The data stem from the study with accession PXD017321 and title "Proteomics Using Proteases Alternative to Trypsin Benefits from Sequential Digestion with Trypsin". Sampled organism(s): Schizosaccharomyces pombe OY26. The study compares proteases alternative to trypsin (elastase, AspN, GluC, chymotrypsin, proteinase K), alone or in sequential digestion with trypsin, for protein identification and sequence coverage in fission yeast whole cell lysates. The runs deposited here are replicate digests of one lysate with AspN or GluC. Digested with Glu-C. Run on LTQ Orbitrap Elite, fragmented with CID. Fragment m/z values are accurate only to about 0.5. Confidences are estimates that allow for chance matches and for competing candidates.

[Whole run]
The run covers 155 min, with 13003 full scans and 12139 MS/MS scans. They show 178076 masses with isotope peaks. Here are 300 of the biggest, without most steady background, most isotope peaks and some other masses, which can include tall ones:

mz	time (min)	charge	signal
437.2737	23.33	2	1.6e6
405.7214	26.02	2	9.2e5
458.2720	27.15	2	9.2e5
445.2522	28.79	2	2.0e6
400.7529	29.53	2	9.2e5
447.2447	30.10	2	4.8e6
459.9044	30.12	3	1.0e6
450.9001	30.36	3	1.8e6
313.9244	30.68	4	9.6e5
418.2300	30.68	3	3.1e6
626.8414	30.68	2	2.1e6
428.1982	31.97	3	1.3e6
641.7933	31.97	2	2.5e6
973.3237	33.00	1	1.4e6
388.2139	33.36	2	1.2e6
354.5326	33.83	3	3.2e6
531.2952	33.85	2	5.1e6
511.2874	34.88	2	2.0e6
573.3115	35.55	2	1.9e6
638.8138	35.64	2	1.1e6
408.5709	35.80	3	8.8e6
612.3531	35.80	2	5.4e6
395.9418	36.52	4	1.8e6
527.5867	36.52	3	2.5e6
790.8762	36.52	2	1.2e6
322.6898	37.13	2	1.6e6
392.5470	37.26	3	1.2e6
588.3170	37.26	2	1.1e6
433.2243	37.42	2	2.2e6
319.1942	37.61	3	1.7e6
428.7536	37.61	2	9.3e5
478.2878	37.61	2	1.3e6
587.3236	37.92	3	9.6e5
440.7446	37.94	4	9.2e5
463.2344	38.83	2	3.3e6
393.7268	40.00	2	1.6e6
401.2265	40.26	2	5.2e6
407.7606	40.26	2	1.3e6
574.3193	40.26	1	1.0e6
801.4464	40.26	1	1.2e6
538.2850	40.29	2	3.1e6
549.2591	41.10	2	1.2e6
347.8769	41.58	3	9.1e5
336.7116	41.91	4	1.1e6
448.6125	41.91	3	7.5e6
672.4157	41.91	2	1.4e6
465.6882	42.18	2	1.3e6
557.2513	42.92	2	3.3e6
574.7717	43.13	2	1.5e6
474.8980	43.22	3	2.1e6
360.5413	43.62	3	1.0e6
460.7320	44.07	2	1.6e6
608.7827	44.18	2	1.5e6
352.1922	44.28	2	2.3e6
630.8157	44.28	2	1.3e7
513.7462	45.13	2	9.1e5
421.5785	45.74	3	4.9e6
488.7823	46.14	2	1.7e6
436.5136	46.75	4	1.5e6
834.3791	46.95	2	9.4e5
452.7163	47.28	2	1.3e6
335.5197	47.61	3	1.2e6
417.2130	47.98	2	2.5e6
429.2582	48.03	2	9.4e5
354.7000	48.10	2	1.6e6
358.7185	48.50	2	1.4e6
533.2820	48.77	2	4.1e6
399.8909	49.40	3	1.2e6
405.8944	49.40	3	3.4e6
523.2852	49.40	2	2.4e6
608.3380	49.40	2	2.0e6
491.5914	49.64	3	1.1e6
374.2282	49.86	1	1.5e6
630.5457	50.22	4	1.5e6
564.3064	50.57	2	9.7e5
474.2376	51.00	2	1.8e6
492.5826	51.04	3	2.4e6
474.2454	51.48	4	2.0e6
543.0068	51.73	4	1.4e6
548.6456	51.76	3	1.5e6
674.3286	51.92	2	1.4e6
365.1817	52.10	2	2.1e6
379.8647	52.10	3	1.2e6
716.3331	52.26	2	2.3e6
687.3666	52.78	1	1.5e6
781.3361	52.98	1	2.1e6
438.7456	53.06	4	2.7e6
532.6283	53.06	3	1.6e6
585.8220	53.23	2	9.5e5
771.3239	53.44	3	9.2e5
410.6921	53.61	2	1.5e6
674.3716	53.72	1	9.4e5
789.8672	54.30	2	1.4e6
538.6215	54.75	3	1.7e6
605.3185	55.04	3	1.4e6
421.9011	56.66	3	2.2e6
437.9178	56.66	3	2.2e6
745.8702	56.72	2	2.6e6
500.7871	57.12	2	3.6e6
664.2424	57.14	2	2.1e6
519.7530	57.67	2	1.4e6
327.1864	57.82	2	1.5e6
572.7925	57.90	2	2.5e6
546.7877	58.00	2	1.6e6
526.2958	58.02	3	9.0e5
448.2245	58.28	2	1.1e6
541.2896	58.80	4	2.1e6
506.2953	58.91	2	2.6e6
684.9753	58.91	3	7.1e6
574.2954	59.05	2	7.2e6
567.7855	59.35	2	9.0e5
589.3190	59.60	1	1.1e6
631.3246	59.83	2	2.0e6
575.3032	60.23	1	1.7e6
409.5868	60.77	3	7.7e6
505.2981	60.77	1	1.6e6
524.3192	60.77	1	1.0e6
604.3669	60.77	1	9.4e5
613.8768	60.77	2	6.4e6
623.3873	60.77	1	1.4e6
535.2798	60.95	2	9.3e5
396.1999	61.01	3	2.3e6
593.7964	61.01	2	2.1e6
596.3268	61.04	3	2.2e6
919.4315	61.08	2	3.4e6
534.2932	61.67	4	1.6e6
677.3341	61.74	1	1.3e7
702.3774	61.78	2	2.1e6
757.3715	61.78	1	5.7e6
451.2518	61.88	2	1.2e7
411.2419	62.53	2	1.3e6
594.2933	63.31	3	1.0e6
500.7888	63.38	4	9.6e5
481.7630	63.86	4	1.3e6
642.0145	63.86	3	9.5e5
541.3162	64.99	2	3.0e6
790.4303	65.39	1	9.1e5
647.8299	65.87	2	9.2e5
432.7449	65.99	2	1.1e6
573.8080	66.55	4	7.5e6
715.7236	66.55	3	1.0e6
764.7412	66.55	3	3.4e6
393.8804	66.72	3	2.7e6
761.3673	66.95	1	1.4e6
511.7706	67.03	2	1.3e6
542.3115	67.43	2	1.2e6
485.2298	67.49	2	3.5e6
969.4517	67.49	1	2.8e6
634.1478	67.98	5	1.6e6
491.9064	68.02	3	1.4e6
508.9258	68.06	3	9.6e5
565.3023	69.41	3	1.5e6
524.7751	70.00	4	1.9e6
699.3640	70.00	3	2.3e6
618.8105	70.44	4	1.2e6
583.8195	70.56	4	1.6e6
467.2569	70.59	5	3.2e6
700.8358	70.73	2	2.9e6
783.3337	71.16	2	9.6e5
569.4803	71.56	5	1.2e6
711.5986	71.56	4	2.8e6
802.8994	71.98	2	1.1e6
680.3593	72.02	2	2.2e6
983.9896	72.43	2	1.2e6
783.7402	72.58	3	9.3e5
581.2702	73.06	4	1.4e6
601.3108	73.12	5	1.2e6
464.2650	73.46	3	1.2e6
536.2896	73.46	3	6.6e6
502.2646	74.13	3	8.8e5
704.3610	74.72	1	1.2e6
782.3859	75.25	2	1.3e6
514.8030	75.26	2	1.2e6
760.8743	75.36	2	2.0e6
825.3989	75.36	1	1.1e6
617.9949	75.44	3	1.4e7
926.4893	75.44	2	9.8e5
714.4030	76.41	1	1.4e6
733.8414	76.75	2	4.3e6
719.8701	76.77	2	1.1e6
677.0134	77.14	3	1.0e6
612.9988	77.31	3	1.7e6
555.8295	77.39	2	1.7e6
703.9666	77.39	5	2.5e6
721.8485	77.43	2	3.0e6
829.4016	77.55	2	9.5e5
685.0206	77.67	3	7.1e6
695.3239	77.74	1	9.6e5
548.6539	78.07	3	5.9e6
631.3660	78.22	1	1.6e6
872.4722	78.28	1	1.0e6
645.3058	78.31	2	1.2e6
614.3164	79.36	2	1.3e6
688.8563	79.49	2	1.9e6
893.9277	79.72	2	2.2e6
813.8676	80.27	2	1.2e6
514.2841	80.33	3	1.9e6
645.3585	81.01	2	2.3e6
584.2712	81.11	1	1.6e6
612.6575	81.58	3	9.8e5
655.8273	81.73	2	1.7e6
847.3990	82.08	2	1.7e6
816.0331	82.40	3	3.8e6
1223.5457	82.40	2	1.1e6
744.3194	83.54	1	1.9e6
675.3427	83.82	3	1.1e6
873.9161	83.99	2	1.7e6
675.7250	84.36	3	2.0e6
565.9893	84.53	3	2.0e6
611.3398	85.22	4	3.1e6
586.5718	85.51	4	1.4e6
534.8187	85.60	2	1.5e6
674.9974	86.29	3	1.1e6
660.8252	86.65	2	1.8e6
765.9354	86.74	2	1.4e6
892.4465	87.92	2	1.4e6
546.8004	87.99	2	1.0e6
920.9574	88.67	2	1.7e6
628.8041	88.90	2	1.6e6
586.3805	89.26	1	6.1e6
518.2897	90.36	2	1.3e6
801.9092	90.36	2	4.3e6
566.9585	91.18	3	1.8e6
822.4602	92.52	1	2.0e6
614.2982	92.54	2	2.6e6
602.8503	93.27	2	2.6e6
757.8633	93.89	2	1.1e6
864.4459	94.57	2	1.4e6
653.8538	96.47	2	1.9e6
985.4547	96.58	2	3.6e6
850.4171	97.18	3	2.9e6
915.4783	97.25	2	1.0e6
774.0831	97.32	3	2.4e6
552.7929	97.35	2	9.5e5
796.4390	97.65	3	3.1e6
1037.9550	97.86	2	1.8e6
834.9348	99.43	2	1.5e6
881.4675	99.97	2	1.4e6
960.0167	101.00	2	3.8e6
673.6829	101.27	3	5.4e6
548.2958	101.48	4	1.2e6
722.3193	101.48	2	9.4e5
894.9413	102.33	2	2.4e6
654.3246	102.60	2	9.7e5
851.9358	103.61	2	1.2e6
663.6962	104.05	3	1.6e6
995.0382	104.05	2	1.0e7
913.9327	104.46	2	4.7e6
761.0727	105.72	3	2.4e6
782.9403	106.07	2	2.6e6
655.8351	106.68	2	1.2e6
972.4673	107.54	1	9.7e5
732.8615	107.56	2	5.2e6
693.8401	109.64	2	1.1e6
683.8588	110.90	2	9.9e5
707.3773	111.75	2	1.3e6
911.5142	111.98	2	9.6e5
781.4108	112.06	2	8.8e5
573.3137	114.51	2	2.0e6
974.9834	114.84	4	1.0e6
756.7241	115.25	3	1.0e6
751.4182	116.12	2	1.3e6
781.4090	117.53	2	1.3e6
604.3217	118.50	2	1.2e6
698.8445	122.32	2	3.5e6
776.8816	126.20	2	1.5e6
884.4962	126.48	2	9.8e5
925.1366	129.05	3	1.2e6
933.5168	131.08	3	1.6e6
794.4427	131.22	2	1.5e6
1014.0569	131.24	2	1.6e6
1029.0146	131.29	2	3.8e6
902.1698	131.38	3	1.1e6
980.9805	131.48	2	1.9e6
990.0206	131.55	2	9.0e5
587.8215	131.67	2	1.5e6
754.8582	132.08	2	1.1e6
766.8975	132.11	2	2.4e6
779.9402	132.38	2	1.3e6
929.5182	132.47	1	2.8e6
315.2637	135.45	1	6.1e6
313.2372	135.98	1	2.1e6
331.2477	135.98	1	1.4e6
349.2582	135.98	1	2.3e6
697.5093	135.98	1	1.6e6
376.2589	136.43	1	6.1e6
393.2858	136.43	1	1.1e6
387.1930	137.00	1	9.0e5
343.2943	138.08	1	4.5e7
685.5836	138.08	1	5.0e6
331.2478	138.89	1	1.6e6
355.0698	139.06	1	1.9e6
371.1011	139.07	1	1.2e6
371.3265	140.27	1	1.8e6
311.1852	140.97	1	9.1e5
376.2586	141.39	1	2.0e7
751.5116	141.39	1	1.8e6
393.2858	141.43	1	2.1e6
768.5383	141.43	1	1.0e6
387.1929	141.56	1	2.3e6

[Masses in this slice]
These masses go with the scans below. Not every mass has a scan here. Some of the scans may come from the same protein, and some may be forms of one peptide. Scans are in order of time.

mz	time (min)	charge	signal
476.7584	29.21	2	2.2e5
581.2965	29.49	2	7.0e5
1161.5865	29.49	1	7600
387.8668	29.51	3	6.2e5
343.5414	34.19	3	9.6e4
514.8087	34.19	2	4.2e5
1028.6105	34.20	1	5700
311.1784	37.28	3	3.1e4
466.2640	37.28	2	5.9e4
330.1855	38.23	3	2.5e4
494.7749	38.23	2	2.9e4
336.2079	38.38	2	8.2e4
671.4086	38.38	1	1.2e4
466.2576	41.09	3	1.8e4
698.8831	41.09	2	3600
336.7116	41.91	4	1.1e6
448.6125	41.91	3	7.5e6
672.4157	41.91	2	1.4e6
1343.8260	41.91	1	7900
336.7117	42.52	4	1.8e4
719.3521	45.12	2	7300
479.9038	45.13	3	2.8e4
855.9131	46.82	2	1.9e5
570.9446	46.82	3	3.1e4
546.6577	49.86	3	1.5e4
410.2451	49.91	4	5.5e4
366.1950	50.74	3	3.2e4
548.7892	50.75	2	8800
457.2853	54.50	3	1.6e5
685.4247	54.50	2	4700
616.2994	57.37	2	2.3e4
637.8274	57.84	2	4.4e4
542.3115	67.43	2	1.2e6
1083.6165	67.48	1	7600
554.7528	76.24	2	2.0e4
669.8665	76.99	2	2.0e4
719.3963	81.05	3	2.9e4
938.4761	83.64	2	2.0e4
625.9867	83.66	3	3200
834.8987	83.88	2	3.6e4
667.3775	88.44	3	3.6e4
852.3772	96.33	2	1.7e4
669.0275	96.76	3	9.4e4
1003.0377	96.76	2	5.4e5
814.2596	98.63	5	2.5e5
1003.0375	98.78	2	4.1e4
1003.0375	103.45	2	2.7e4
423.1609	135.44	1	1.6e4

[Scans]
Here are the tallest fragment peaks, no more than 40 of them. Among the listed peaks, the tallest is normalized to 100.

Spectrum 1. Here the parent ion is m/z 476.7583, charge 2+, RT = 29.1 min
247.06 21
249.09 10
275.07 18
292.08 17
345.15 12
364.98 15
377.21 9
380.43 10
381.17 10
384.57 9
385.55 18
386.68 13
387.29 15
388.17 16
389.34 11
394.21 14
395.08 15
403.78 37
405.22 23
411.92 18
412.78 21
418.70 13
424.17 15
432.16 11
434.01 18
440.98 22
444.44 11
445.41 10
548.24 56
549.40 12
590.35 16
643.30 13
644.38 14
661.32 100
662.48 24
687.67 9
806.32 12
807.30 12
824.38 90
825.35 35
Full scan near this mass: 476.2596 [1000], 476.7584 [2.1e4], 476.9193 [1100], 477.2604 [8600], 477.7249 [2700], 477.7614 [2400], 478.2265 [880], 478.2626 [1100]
Call: KYLGKNTE (confidence 75%); QYIGKEKS (confidence 20%)
The fragments do not clearly separate these candidates.
Protein: Large ribosomal subunit protein uL15A (rpl2802, P36585) (or a close relative), if the peptide is right
What each peak is (best match):
ion	m/z
y2	249.09
y5	548.24
y6	661.32
y7	824.38
y7++	412.78
b2	292.08
b3	405.22
b5	590.35
y3-H2O	345.15
y6-H2O	643.30
b2-NH3	275.07
b3-H2O	387.29
b3-NH3	388.17
a3	377.21
y5 isotope	549.40
y6 isotope	662.48
y7 isotope	825.35

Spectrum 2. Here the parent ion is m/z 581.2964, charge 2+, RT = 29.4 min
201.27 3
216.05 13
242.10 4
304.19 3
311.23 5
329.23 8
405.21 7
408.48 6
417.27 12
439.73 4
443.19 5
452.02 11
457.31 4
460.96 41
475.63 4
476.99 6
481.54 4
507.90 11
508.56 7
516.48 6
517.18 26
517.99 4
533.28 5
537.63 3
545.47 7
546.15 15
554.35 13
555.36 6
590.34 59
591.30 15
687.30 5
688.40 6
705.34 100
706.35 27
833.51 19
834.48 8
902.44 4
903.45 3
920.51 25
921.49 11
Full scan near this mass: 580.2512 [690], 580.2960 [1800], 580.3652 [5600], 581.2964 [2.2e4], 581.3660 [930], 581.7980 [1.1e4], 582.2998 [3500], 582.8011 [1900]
Call: AGISKDGQTRE (confidence 99%)
Protein: Elongation factor 1-alpha-A (tef101, P0CT53) (or a close relative)
What each peak is:
ion	m/z
y2	304.19
y3	405.21
y4	533.28
y5	590.34
y6	705.34
y7	833.51
y7++	417.27
y8	920.51
y8++	460.96
y9++	517.18
y10++	546.15
b3	242.10
b4	329.23
b5	457.31
b10++	507.90
y6-H2O	687.30
y6-NH3	688.40
y8-H2O	902.44
b4-H2O	311.23
b6-H2O	554.35
y5 isotope	591.30
y6 isotope	706.35
y7 isotope	834.48
y8 isotope	921.49

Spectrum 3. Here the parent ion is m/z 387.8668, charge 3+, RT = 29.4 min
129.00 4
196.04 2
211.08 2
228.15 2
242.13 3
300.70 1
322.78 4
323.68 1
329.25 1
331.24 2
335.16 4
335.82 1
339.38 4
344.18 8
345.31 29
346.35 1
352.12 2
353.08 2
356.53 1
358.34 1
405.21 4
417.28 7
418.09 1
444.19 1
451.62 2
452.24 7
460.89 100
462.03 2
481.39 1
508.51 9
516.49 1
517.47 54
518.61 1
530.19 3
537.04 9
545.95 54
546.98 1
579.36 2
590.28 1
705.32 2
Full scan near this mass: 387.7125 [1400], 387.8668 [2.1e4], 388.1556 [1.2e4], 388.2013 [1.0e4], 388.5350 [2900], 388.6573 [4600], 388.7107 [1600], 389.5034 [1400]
Same neutral mass as scan 2, at another charge and at about the same time. Shared peaks include that scan's b3, y3, y6, y7++, y8++, y9++ and y10++.
Call: AGISKDGQTRE (confidence 99%)
Protein: Elongation factor 1-alpha-A (tef101, P0CT53) (or a close relative)
What each peak is:
ion	m/z
y3	405.21
y6	705.32
y7++	417.28
y8++	460.89
y9++	517.47
y9+++	345.31
y10++	545.95
b2	129.00
b3	242.13
y6-H2O++	344.18
y10-H2O++	537.04

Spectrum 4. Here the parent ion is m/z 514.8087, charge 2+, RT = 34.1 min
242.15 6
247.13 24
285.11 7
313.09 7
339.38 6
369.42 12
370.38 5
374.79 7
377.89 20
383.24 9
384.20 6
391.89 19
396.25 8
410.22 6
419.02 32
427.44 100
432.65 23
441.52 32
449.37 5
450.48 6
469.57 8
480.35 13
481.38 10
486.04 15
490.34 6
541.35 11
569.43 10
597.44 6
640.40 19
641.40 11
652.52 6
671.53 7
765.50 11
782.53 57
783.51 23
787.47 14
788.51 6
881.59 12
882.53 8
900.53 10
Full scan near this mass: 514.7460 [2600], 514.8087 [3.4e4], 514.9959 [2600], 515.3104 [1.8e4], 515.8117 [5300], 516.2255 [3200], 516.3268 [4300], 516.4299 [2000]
Call: KIKQAGGVVE (confidence 99%)
Protein: Large ribosomal subunit protein uL15A (rpl2802, P36585) (or a close relative)
What each peak is:
ion	m/z
y2	247.13
y8	787.47
y9	900.53
b2	242.15
b5	569.43
b8	782.53
b8++	391.89
b9	881.59
b9++	441.52
b4-H2O	480.35
b8-NH3	765.50
b8 isotope	783.51
y8 isotope	788.51

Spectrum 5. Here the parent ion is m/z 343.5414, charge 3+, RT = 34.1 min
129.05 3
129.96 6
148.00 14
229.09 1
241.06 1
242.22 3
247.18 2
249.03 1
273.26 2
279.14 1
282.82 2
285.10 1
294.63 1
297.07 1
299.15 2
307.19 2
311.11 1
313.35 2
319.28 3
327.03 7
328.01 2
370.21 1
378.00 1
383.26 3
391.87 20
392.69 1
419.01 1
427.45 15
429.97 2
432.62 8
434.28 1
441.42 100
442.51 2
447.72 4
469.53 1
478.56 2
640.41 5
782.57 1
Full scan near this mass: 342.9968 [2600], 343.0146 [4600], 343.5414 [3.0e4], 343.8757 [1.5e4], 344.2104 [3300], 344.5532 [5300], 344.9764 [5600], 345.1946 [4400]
Same neutral mass as scan 4, at another charge and at about the same time. Shared peaks include scan 4's b2, b8++, b9++ and y2.
Call: KIKQAGGVVE (confidence 99%)
Protein: Large ribosomal subunit protein uL15A (rpl2802, P36585) (or a close relative)
What each peak is:
ion	m/z
y1	148.00
y2	247.18
b2	242.22
b8++	391.87
b9++	441.42
y1-H2O	129.96
b9-H2O++	432.62

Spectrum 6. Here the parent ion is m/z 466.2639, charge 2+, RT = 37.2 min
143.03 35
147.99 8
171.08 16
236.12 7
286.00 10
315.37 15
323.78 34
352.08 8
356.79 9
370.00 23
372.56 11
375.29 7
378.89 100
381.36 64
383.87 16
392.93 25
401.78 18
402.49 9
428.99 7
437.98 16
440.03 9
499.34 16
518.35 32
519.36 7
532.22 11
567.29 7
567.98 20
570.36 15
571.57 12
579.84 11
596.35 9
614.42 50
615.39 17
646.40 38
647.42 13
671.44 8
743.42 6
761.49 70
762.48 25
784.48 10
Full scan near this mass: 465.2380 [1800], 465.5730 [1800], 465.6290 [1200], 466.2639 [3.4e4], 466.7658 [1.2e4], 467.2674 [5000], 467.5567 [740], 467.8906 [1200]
Call: GIDKRTIE (confidence 99%)
Protein: Elongation factor 1-alpha-A (tef101, P0CT53) (or a close relative)
What each peak is:
ion	m/z
y1	147.99
y4	518.35
y5	646.40
y5++	323.78
y6	761.49
y6++	381.36
y7++	437.98
b2	171.08
b5	570.36
b6	671.44
b7	784.48
b7++	392.93
y6-H2O	743.42
y7-H2O++	428.99
a2	143.03
y4 isotope	519.36
y5 isotope	647.42
y6 isotope	762.48

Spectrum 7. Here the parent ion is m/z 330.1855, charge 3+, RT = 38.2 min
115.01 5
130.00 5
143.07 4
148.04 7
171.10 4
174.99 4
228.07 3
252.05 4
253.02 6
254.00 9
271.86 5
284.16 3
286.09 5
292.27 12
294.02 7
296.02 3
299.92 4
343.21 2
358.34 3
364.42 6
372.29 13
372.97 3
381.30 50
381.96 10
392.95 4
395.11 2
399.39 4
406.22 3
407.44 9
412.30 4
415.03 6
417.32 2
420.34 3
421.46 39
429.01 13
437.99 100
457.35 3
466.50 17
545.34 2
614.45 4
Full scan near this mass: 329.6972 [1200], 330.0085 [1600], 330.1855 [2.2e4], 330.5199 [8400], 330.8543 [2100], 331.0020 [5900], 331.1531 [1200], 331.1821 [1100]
Compared with scan 6, the neutral mass is about 57.02 Da heavier. Shared peaks include that scan's y1, y6++ and y7++. Moved by the same mass, divided by the ion's charge: scan 6's b2 to 228.07 (b3 here), b7++ to 421.46 (b8++ here).
Call: GGIDKRTIE (confidence 99%)
Protein: Elongation factor 1-alpha-A (tef101, P0CT53) (or a close relative)
What each peak is:
ion	m/z
y1	148.04
y6++	381.30
y7++	437.99
y7+++	292.27
y8++	466.50
b2	115.01
b3	228.07
b4	343.21
b8++	421.46
y1-H2O	130.00
y6-H2O++	372.29
y7-H2O++	429.01

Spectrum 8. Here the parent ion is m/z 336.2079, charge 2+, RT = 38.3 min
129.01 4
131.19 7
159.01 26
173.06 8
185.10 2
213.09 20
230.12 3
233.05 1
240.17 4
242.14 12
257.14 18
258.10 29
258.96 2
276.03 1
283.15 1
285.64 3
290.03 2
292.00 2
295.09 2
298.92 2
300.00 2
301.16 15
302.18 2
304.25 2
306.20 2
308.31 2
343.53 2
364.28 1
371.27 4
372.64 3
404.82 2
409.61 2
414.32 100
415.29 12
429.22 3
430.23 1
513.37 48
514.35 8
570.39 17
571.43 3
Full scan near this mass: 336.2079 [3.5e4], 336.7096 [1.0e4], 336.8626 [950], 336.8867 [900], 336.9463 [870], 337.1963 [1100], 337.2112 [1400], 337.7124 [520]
Call: TGVIKPG (confidence 98%)
Protein: Elongation factor 1-alpha-A (tef101, P0CT53) (or a close relative)
What each peak is:
ion	m/z
y2	173.06
y3	301.16
y4	414.32
y5	513.37
y5++	257.14
y6	570.39
y6++	285.64
b2	159.01
b3	258.10
b4	371.27
b3-H2O	240.17
a2	131.19
a3	230.12
y4 isotope	415.29
y5 isotope	514.35
y6 isotope	571.43

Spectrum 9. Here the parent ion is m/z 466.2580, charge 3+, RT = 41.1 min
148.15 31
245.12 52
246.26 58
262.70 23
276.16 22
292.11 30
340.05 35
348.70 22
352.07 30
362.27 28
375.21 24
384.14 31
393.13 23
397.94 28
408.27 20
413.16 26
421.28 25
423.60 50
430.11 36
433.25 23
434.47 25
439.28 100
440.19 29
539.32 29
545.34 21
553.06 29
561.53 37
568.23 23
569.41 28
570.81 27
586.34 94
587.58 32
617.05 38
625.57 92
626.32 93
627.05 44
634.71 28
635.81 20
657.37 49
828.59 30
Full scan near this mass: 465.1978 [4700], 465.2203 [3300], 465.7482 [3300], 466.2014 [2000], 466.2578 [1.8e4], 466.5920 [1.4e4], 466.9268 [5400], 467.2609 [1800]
Call: KQKAIGNAFYKE (confidence 99%)
Protein: DnaJ homolog subfamily C member 7 homolog (SPBC543.02c, Q9HGM9)
What each peak is:
ion	m/z
y1	148.15
y2	276.16
y3	439.28
y4	586.34
y5	657.37
y10++	570.81
y11++	634.71
y11+++	423.60
b5	569.41
b10++	561.53
b11++	625.57
y3-H2O	421.28
y4-H2O	568.23
y3 isotope	440.19

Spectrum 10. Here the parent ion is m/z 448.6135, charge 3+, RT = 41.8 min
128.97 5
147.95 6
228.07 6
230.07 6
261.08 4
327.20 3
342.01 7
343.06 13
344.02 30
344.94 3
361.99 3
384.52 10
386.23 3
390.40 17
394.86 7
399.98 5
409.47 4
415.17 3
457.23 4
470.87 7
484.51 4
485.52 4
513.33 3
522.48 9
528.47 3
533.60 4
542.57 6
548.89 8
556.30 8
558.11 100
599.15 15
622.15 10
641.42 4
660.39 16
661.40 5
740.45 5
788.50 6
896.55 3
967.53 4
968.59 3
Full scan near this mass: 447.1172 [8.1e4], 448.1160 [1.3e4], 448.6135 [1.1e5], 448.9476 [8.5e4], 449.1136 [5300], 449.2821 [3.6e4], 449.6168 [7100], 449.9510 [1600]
Call: TKAGVVKGKTLLE (confidence 99%)
Protein: Elongation factor 1-alpha-A (tef101, P0CT53) (or a close relative)
What each peak is:
ion	m/z
y1	147.95
y2	261.08
y6	660.39
y7	788.50
y7++	394.86
y10++	522.48
y11++	558.11
y12++	622.15
b2	230.07
b6	556.30
b12++	599.15
y10-H2O++	513.33
b7++ or y10-NH3+++	343.06
y6 isotope	661.40

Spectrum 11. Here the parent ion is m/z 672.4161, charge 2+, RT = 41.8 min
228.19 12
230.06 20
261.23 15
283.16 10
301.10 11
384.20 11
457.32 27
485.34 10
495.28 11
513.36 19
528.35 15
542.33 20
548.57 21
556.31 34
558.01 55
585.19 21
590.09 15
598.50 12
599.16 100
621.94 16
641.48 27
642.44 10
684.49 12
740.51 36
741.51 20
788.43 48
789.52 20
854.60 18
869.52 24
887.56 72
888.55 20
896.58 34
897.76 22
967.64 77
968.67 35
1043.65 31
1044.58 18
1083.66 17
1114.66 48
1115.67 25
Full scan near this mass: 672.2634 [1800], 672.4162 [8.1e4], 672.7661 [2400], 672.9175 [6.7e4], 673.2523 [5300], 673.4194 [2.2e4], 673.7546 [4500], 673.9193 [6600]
Same neutral mass as scan 10, at another charge and at about the same time. The peaks in common include scan 10's b2, b6, b12++, y2, y7, y11++ and y12++.
Call: TKAGVVKGKTLLE (confidence 99%)
Protein: Elongation factor 1-alpha-A (tef101, P0CT53) (or a close relative)
What each peak is:
ion	m/z
y2	261.23
y7	788.43
y8	887.56
y10	1043.65
y11	1114.66
y11++	558.01
y12++	621.94
b2	230.06
b3	301.10
b5	457.32
b6	556.31
b7	684.49
b9	869.52
b11	1083.66
b11++	542.33
b12++	599.16
b3-H2O	283.16
a6	528.35
y7 isotope	789.52
y8 isotope	888.55
y10 isotope	1044.58
y11 isotope	1115.67

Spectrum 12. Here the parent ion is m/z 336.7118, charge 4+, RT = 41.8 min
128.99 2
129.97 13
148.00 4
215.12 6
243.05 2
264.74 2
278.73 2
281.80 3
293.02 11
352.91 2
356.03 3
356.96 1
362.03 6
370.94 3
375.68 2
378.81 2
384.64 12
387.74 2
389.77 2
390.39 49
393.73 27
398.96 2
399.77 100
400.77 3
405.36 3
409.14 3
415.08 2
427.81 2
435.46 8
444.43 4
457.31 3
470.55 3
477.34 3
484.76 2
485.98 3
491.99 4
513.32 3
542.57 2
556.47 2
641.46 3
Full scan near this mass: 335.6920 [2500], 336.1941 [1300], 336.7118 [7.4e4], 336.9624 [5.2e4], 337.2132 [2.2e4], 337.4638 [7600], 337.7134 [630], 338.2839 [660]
Call: TKAGVVKGKTLLE (confidence 99%)
Protein: Elongation factor 1-alpha-A (tef101, P0CT53) (or a close relative)
What each peak is:
ion	m/z
y1	148.00
y8++	444.43
b6	556.47
b11++	542.57
b12+++	399.77
y1-H2O	129.97
b12-H2O+++	393.73
b9++ or y8-H2O++	435.46

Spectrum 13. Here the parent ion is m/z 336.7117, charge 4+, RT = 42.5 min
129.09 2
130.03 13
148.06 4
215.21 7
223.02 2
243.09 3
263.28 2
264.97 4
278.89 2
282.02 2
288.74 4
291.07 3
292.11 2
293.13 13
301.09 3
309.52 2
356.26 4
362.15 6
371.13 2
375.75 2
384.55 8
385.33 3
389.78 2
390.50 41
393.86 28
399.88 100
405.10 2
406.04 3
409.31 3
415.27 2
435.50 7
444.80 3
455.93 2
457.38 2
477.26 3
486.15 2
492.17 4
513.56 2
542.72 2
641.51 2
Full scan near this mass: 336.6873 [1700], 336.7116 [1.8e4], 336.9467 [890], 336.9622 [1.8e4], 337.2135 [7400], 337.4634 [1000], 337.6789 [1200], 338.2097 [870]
Call: TKAGVVKGKTLLE (confidence 99%)
Protein: Elongation factor 1-alpha-A (tef101, P0CT53) (or a close relative)
What each peak is:
ion	m/z
y1	148.06
b3	301.09
b6++	278.89
b12+++	399.88
y1-H2O	130.03
y2-H2O	243.09
b12-H2O+++	393.86

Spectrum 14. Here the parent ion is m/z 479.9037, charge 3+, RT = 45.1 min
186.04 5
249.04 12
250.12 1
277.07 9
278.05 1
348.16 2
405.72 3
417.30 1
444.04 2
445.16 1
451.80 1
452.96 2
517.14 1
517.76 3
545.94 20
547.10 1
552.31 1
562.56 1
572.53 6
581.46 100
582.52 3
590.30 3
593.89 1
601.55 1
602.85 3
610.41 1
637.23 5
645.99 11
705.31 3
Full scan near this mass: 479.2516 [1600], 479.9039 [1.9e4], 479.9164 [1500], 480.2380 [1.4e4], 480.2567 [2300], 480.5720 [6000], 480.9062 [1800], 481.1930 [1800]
Compared with scan 2, this peptide measures about 276.11 Da heavier. Shared peaks include scan 2's y5, y6 and y10++.
Call: FEAGISKDGQTRE (confidence 99%)
Protein: Elongation factor 1-alpha-A (tef101, P0CT53) (or a close relative)
What each peak is:
ion	m/z
y5	590.30
y6	705.31
y10++	545.94
y11++	581.46
b2	277.07
a2	249.04
y12++ or b12++	645.99

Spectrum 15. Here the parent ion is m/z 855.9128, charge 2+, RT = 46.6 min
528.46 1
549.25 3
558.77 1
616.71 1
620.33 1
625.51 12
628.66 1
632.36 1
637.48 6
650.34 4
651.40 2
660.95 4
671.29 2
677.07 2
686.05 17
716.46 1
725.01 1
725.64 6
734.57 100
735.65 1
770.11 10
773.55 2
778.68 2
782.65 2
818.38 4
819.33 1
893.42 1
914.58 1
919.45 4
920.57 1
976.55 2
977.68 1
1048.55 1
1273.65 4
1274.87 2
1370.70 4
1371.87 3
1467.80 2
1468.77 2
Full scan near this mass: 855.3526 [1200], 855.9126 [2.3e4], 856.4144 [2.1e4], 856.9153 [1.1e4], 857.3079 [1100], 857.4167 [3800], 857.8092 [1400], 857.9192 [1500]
Call: TAAPPPQETPTKSADAE (confidence 99%)
Protein: Eukaryotic peptide chain release factor GTP-binding subunit (sup35, O74718)
What each peak is:
ion	m/z
y6	620.33
y8	818.38
y9	919.45
y12	1273.65
y12++	637.48
y13	1370.70
y13++	686.05
y14	1467.80
y14++	734.57
y15++	770.11
b16++	782.65
y8 isotope	819.33
y9 isotope	920.57
y13 isotope	1371.87
y14 isotope	1468.77

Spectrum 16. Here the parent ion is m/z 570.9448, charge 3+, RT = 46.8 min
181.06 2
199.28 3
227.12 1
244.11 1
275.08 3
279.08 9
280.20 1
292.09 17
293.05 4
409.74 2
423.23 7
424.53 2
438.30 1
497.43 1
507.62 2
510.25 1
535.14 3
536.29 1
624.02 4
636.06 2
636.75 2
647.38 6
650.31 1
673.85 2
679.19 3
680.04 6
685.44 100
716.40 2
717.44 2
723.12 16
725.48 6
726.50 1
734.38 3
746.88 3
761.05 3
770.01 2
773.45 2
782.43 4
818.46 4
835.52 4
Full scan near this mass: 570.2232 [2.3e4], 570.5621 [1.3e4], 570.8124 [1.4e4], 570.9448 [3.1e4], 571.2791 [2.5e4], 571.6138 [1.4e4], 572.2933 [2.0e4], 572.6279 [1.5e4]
Same neutral mass as scan 15, in a different charge state and at about the same time. Recurring here: scan 15's b16++, y8, y14++ and y15++.
Call: TAAPPPQETPTKSADAE (confidence 99%)
Protein: Eukaryotic peptide chain release factor GTP-binding subunit (sup35, O74718)
What each peak is:
ion	m/z
y8	818.46
y8++	409.74
y13++	685.44
y14++	734.38
y15++	770.01
b6	535.14
b15++	746.88
b16++	782.43
y14-H2O++	725.48
b6 isotope	536.29

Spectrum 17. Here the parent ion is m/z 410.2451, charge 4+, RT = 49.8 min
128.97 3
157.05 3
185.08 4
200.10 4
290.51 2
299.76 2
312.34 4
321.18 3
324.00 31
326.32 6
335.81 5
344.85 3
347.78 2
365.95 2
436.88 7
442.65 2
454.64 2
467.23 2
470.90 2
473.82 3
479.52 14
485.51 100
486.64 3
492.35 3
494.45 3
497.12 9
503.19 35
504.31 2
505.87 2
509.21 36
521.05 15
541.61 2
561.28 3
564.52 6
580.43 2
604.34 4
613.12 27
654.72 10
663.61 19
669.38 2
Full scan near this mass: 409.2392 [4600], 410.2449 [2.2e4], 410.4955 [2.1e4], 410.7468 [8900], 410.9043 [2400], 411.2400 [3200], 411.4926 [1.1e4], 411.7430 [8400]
Call: LAKTPSAPAAALKKAAE (confidence 99%)
Protein: Eukaryotic peptide chain release factor GTP-binding subunit (sup35, O74718)
What each peak is:
ion	m/z
y10+++	324.00
y11++	521.05
y12++	564.52
y13++	613.12
y14++	663.61
y16+++	509.21
b2	185.08
b7	669.38
y15-H2O+++	479.52
y16-H2O+++	503.19
b6-H2O	580.43
y10++ or y15+++	485.51
y14-H2O++ or y14-NH3++	654.72

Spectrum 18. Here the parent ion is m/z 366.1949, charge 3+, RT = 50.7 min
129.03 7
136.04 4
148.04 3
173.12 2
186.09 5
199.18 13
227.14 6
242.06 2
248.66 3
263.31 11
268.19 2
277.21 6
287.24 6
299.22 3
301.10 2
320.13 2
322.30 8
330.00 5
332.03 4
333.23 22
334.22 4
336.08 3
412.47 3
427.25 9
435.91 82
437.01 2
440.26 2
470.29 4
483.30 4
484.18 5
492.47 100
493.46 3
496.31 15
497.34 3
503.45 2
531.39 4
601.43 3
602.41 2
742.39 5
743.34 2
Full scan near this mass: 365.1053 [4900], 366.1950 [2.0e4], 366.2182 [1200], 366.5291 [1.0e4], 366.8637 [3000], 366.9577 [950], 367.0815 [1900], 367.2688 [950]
Call: LLKDMYGKE (confidence 99%)
Protein: Eukaryotic peptide chain release factor GTP-binding subunit (sup35, O74718)
What each peak is:
ion	m/z
y1	148.04
y3	333.23
y4	496.31
y4++	248.66
y6	742.39
y7++	435.91
y8++	492.47
b2	227.14
b4	470.29
b5	601.43
a2	199.18
imm Y	136.04
y4 isotope	497.34
y6 isotope	743.34

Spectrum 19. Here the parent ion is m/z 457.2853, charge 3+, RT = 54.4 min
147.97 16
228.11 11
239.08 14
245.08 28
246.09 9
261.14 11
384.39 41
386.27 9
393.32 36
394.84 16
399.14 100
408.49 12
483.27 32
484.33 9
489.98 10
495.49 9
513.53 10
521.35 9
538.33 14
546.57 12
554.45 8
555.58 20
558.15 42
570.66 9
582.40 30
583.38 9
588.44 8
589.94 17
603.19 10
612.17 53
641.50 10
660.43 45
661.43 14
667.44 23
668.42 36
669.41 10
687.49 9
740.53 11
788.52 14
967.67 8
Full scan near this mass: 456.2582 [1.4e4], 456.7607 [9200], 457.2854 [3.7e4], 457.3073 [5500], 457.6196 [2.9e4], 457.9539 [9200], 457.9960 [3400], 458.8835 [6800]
Against scan 10, the neutral mass is about 26.02 Da heavier. Recurring here: that scan's y1, y2, y6, y7, y7++ and y11++. Shifted by that mass, divided by the ion's charge: scan 10's b6 to 582.40, b12++ to 612.17.
Call: [+26.0157]-TKAGVVKGKTLLE (confidence 85%)
Protein: Elongation factor 1-alpha-A (tef101, P0CT53) (or a close relative)
What each peak is:
ion	m/z
y1	147.97
y2	261.14
y6	660.43
y7	788.52
y7++	394.84
y11++	558.15
b5	483.27
b6	582.40
b8++	384.39
b11++	555.58
b12++	612.17
b12+++	408.49
y10-H2O++	513.53
b2-NH3	239.08
b10-H2O++	489.98
b11-H2O++	546.57
a2	228.11
b5 isotope	484.33
b6 isotope	583.38
y6 isotope	661.43

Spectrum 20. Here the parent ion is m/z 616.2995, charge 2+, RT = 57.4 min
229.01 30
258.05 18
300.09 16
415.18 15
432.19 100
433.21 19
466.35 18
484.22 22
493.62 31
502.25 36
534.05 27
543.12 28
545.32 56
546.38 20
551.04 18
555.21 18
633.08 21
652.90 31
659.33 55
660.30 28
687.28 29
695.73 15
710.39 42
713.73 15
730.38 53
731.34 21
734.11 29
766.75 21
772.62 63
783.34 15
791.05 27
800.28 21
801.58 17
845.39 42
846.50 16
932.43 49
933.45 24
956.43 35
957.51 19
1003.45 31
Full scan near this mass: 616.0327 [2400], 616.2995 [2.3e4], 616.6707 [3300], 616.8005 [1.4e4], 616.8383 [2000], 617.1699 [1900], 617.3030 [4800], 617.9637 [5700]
Call: LDASDANLRQE (confidence 99%)
Protein: DnaJ homolog subfamily C member 7 homolog (SPBC543.02c, Q9HGM9)
What each peak is:
ion	m/z
y3	432.19
y4	545.32
y5	659.33
y6	730.38
y7	845.39
y8	932.43
y9	1003.45
b2	229.01
b3	300.09
b7	687.28
b8	800.28
b9	956.43
y2-H2O	258.05
y3-NH3	415.18
b5-H2O	484.22
b6-H2O	555.21
b8-NH3	783.34
b5 or y9++	502.25
y3 isotope	433.21
y4 isotope	546.38
y5 isotope	660.30
y6 isotope	731.34
y7 isotope	846.50
y8 isotope	933.45
b9 isotope	957.51

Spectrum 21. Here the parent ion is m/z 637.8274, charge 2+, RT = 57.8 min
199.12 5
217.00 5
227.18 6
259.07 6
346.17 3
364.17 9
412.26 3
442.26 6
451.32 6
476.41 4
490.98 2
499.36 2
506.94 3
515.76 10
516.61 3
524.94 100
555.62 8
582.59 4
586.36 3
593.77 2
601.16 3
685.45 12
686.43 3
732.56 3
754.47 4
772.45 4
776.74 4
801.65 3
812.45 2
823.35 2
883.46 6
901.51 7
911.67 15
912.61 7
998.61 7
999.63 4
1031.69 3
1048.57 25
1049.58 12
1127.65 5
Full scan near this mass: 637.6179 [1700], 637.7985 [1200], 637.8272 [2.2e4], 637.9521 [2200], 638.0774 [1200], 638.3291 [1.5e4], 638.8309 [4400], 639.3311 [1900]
Call: LLPKADSSVSEE (confidence 99%)
Protein: Ubiquitin carboxyl-terminal hydrolase 14 (ubp14, Q11119)
What each peak is:
ion	m/z
y3	364.17
y8	823.35
y9++	476.41
y10	1048.57
y10++	524.94
b2	227.18
b8	812.45
b9	911.67
b10	998.61
b11	1127.65
y2-H2O	259.07
y3-H2O	346.17
y10-H2O++	515.76
b9 isotope	912.61
b10 isotope	999.63
y10 isotope	1049.58

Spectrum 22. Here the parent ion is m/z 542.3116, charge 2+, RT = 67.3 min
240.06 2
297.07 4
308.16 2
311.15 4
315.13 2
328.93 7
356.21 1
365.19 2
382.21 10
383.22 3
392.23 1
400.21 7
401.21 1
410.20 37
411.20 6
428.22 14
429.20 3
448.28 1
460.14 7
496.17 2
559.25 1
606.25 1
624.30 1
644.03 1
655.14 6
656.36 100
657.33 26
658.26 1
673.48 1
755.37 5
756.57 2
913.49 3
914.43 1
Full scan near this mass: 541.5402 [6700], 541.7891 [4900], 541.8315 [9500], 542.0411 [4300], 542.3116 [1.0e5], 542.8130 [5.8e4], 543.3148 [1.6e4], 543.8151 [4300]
Call: GIGTVPVGRVE (confidence 99%)
Protein: Elongation factor 1-alpha-A (tef101, P0CT53) (or a close relative)
What each peak is:
ion	m/z
y4	460.14
y6	656.36
y7	755.37
y9	913.49
b5	428.22
b7	624.30
b4-H2O	311.15
b5-H2O	410.20
a5	400.21
b5 isotope	429.20
y6 isotope	657.33
y7 isotope	756.57
y9 isotope	914.43

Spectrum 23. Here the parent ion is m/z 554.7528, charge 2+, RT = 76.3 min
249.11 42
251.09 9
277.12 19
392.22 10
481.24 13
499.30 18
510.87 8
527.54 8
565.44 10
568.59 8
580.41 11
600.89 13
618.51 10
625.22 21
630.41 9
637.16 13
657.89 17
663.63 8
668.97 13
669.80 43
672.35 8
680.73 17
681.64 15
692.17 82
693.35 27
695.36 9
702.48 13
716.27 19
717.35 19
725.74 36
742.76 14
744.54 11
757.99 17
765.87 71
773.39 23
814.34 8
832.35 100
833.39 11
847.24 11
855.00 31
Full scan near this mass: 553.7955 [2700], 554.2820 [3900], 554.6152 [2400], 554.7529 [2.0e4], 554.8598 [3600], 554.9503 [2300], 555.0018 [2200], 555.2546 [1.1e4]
Call: YLDSMTHLE (confidence 99%)
Protein: Eukaryotic peptide chain release factor GTP-binding subunit (sup35, O74718)
What each peak is:
ion	m/z
y4	499.30
y5	630.41
y7	832.35
b2	277.12
b3	392.22
y7-H2O	814.34
a2	249.11
y4-H2O or b8++	481.24
y7 isotope	833.39

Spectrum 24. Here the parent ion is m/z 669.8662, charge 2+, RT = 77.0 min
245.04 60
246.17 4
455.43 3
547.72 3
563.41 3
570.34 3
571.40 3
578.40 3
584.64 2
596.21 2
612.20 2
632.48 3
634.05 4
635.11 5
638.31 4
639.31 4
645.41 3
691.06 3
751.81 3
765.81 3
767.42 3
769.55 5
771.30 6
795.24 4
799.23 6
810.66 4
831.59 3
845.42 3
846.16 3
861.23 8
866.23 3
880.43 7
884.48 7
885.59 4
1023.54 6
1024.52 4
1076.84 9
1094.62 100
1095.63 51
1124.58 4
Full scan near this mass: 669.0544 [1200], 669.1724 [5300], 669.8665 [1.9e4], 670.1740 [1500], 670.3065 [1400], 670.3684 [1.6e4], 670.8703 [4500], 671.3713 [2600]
Call: unassigned

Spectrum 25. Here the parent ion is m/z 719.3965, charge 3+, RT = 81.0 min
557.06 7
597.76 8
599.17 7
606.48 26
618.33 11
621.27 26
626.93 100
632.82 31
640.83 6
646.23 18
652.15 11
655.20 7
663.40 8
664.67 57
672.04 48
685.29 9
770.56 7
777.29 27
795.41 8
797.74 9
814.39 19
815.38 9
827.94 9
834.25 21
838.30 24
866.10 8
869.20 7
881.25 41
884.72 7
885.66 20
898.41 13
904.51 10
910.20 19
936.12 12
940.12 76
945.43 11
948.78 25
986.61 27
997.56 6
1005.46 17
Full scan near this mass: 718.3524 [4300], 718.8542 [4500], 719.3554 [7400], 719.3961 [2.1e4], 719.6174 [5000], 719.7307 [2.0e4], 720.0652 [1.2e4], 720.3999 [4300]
Call: AGSIKKNSNVLVMPINQTLE (confidence 90%)
Protein: Eukaryotic peptide chain release factor GTP-binding subunit (sup35, O74718)
What each peak is:
ion	m/z
y7	814.39
y8	945.43
b11++	557.06
b12++	606.48
b13++	672.04
b15++	777.29
b16++	834.25
b17++	898.41
b18++	948.78
b18+++	632.82
b19++ or y18-H2O++	1005.46
y7 isotope	815.38

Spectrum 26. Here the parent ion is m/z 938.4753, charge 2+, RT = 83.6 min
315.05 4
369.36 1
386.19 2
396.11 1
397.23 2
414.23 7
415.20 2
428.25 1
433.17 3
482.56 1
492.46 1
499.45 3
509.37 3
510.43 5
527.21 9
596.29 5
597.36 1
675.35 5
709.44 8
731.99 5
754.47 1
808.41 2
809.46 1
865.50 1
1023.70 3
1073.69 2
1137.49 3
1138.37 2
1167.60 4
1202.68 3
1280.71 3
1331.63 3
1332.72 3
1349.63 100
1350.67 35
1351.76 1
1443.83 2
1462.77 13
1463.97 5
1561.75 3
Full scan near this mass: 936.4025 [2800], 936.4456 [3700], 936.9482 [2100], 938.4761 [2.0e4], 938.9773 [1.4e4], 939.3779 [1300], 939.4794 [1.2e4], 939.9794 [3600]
Call: TNVVIPDNSQVIYREE (confidence 99%)
Protein: Ubiquitin carboxyl-terminal hydrolase 14 (ubp14, Q11119)
What each peak is:
ion	m/z
y3	433.17
y4	596.29
y5	709.44
y6	808.41
y8	1023.70
y9	1137.49
y11	1349.63
y11++	675.35
y12	1462.77
y12++	731.99
y13	1561.75
b3	315.05
b4	414.23
b5	527.21
b11	1167.60
b12	1280.71
b13	1443.83
y11-H2O	1331.63
b4-NH3	397.23
b5-H2O	509.37
b5-NH3	510.43
a5	499.45
y4 isotope	597.36
y6 isotope	809.46
y9 isotope	1138.37
y11-H2O isotope	1332.72
y11 isotope	1350.67

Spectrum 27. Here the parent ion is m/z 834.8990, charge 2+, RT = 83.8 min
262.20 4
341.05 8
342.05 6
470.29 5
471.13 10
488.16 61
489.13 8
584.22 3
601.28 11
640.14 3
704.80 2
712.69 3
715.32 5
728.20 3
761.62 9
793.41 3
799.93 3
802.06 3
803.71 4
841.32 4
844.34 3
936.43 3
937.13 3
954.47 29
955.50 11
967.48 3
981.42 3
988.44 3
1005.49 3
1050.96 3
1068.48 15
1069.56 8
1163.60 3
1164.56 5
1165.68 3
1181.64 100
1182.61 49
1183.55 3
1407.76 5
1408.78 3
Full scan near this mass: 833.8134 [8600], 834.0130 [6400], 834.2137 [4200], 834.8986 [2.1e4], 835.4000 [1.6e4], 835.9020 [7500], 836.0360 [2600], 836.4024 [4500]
Call: LTTC[+57.0215]DHIINLPENE (confidence 99%)
Protein: Ubiquitin carboxyl-terminal hydrolase 14 (ubp14, Q11119)
What each peak is:
ion	m/z
y2	262.20
y4	488.16
y5	601.28
y6	715.32
b7	841.32
b8	954.47
b9	1068.48
b10	1181.64
b12	1407.76
b13++	761.62
y4-H2O	470.29
y4-NH3	471.13
y5-NH3	584.22
b8-H2O	936.43
b10-H2O	1163.60
b10-NH3	1164.56
y4 isotope	489.13
b8 isotope	955.50
b9 isotope	1069.56
b10-NH3 isotope	1165.68
b10 isotope	1182.61
b12 isotope	1408.78

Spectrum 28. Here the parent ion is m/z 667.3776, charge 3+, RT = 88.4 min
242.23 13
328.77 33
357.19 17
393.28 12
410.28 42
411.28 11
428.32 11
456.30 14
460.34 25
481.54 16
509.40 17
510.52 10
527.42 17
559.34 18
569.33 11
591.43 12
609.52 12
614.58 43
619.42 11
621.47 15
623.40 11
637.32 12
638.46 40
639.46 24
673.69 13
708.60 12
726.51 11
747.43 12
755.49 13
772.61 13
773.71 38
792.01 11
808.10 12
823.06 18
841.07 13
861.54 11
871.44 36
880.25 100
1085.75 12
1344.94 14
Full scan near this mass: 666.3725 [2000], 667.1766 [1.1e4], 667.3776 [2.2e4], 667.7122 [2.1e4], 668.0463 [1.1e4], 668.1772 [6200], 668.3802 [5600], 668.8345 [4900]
Compared with scan 22, this peptide measures about 916.50 Da heavier. Recurring here: that scan's y4 and y7. Shifted by that mass: scan 22's b5 to 1344.94 (b13 here).
Call: LQDVYKIGGIGTVPVGRVE (confidence 99%)
Protein: Elongation factor 1-alpha-A (tef101, P0CT53) (or a close relative)
What each peak is:
ion	m/z
y4	460.34
y5	559.34
y6++	328.77
y7	755.49
y17++	880.25
b2	242.23
b3	357.19
b4	456.30
b5	619.42
b6	747.43
b12++	623.40
b13	1344.94
y6-H2O	638.46
b12-H2O++	614.58
a4	428.32

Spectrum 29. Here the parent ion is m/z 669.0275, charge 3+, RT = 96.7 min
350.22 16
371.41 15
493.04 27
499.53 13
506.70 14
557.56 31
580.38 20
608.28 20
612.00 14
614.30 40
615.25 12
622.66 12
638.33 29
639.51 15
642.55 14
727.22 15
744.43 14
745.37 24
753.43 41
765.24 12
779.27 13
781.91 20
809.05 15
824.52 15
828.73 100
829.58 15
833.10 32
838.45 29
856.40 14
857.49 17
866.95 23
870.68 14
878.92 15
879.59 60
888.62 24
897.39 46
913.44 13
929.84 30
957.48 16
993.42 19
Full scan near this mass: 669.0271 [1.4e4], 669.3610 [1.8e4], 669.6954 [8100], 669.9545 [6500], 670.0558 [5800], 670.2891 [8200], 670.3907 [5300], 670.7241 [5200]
Call: TGVIKPGM[+15.9949]IVTFAPAGVTTE (confidence 95%)
Protein: Elongation factor 1-alpha-A (tef101, P0CT53) (or a close relative)
What each peak is:
ion	m/z
y3	350.22
y8	745.37
y10	993.42
b4	371.41
b5	499.53
b9	913.44
b10++	506.70
b11++	557.56
b16++	779.27
b17++	828.73
b18++	878.92
b19++	929.84

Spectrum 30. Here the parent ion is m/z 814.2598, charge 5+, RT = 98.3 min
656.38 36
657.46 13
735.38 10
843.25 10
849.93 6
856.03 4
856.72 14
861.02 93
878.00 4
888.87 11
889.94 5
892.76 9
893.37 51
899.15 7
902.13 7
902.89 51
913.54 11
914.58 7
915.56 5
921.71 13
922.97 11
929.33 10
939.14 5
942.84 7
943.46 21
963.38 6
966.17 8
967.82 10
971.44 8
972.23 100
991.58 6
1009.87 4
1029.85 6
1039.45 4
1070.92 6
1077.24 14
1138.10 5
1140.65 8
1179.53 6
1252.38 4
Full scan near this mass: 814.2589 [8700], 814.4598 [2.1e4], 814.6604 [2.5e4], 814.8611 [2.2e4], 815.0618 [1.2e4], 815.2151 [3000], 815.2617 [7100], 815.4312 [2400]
Call: AIDSIEPPARPTDKPLRLPLQDVYKIGGIGTVPVGRVE (confidence 60%)
Protein: Elongation factor 1-alpha-A (tef101, P0CT53) (or a close relative), if the peptide is right
What each peak is:
ion	m/z
y6	656.38
y8	856.72
y9	913.54
y12	1140.65
y6 isotope	657.46
y9 isotope	914.58

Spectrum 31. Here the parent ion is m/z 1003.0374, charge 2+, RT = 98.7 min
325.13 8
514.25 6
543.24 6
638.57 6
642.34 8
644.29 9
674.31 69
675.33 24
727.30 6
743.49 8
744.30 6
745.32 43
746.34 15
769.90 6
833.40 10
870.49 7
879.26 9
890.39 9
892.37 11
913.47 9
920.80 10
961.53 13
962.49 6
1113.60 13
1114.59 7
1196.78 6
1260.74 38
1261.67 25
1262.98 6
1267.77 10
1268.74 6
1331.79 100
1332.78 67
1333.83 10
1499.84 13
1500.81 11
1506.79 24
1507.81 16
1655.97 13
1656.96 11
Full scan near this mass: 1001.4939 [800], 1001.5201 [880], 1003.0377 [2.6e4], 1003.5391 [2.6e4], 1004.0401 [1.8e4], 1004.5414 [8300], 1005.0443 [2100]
The same neutral mass as scan 29, in a different charge state, but 2 min later. The peaks in common include that scan's b9, b18++ and y8.
Call: TGVIKPGM[+15.9949]IVTFAPAGVTTE (confidence 90%)
Protein: Elongation factor 1-alpha-A (tef101, P0CT53) (or a close relative)
What each peak is:
ion	m/z
y7	674.31
y8	745.32
y9	892.37
y15	1506.79
b9	913.47
b11	1113.60
b12	1260.74
b13	1331.79
b15	1499.84
b17	1655.97
b18++	879.26
y8-H2O	727.30
b16-H2O++	769.90
y7 isotope	675.33
y8 isotope	746.34
b11 isotope	1114.59
b12 isotope	1261.67
b13 isotope	1332.78
b15 isotope	1500.81
y15 isotope	1507.81
b17 isotope	1656.96

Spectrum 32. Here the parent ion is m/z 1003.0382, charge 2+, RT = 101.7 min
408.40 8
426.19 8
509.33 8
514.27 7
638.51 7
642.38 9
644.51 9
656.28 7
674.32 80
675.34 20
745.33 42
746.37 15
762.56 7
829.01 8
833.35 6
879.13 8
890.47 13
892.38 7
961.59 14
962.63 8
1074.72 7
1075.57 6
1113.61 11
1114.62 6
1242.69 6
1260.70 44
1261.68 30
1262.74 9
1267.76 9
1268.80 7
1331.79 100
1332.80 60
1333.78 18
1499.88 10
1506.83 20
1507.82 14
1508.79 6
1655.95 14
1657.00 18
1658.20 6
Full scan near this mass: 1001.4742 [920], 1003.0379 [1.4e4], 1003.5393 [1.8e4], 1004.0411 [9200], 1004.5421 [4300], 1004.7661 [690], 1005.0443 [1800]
Same precursor as scan 31, but 3 min later. The peaks in common include scan 31's b13, b15, b17, b18++, y7, y8, y9 and y15.
Call: TGVIKPGM[+15.9949]IVTFAPAGVTTE (confidence 90%)
Protein: Elongation factor 1-alpha-A (tef101, P0CT53) (or a close relative)
What each peak is:
ion	m/z
y7	674.32
y8	745.33
y9	892.38
y15	1506.83
b11	1113.61
b12	1260.70
b13	1331.79
b15	1499.88
b17	1655.95
b18++	879.13
y7-H2O	656.28
b12-H2O	1242.69
y7 isotope	675.34
y8 isotope	746.37
b11 isotope	1114.62
b12 isotope	1261.68
b13 isotope	1332.80
y15 isotope	1507.82
b17 isotope	1657.00

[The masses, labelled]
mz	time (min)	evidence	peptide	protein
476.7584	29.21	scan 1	KYLGKNTE (uncertain)	rpl2802 (or a close relative), if the peptide is right
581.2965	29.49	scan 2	AGISKDGQTRE	tef101 (or a close relative)
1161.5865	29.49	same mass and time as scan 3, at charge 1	AGISKDGQTRE	tef101 (or a close relative)
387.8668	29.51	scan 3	AGISKDGQTRE	tef101 (or a close relative)
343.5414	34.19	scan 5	KIKQAGGVVE	rpl2802 (or a close relative)
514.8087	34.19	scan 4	KIKQAGGVVE	rpl2802 (or a close relative)
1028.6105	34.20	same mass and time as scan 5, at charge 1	KIKQAGGVVE	rpl2802 (or a close relative)
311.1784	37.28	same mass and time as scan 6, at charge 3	GIDKRTIE	tef101 (or a close relative)
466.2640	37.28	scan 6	GIDKRTIE	tef101 (or a close relative)
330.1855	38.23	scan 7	GGIDKRTIE	tef101 (or a close relative)
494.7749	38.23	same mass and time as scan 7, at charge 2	GGIDKRTIE	tef101 (or a close relative)
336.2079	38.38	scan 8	TGVIKPG	tef101 (or a close relative)
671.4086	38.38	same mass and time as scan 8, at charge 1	TGVIKPG	tef101 (or a close relative)
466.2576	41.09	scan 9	KQKAIGNAFYKE	SPBC543.02c
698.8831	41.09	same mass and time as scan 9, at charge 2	KQKAIGNAFYKE	SPBC543.02c
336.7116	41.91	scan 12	TKAGVVKGKTLLE	tef101 (or a close relative)
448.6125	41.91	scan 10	TKAGVVKGKTLLE	tef101 (or a close relative)
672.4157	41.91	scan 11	TKAGVVKGKTLLE	tef101 (or a close relative)
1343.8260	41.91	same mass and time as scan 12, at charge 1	TKAGVVKGKTLLE	tef101 (or a close relative)
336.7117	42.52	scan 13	TKAGVVKGKTLLE	tef101 (or a close relative)
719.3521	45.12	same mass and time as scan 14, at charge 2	FEAGISKDGQTRE	tef101 (or a close relative)
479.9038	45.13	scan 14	FEAGISKDGQTRE	tef101 (or a close relative)
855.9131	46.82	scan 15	TAAPPPQETPTKSADAE	sup35
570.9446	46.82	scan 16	TAAPPPQETPTKSADAE	sup35
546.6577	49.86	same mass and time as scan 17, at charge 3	LAKTPSAPAAALKKAAE	sup35
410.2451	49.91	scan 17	LAKTPSAPAAALKKAAE	sup35
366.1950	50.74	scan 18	LLKDMYGKE	sup35
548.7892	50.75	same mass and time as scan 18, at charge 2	LLKDMYGKE	sup35
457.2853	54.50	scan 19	[+26.0157]-TKAGVVKGKTLLE	tef101 (or a close relative)
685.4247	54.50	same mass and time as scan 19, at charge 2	[+26.0157]-TKAGVVKGKTLLE	tef101 (or a close relative)
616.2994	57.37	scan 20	LDASDANLRQE	SPBC543.02c
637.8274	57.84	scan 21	LLPKADSSVSEE	ubp14
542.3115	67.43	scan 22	GIGTVPVGRVE	tef101 (or a close relative)
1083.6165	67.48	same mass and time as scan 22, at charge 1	GIGTVPVGRVE	tef101 (or a close relative)
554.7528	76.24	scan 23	YLDSMTHLE	sup35
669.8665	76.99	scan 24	unassigned	-
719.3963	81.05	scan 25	AGSIKKNSNVLVMPINQTLE	sup35
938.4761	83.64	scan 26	TNVVIPDNSQVIYREE	ubp14
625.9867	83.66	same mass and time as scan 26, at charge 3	TNVVIPDNSQVIYREE	ubp14
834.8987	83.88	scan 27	LTTC[+57.0215]DHIINLPENE	ubp14
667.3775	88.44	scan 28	LQDVYKIGGIGTVPVGRVE	tef101 (or a close relative)
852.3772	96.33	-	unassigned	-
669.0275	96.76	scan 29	TGVIKPGM[+15.9949]IVTFAPAGVTTE	tef101 (or a close relative)
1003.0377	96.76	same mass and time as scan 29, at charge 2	TGVIKPGM[+15.9949]IVTFAPAGVTTE	tef101 (or a close relative)
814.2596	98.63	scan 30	AIDSIEPPARPTDKPLRLPLQDVYKIGGIGTVPVGRVE (uncertain)	tef101 (or a close relative), if the peptide is right
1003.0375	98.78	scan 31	TGVIKPGM[+15.9949]IVTFAPAGVTTE	tef101 (or a close relative)
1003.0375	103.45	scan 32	TGVIKPGM[+15.9949]IVTFAPAGVTTE	tef101 (or a close relative)
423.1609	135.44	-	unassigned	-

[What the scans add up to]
- Scans 2, 3, 6, 7, 8, 10, 11, 12, 13, 14, 19, 22, 28, 29, 31 and 32: 9 peptides of Elongation factor 1-alpha-A (tef101, P0CT53). These scans cover residues 32-40, 123-135, 216-228 and 248-286 of its 460 residues. Each could also come from a close relative. Scan 30 may belong here too.
- Scans 9 and 20: 2 peptides of DnaJ homolog subfamily C member 7 homolog (SPBC543.02c, Q9HGM9). These scans cover residues 25-36 and 324-334 of its 476 residues.
- Scans 15, 16, 17, 18, 23 and 25: 5 peptides of Eukaryotic peptide chain release factor GTP-binding subunit (sup35, O74718). These scans cover residues 174-207, 229-237, 454-462 and 490-509 of its 662 residues.
- Scans 21, 26 and 27: 3 peptides of Ubiquitin carboxyl-terminal hydrolase 14 (ubp14, Q11119). These scans cover residues 9-24, 150-163 and 632-643 of its 775 residues.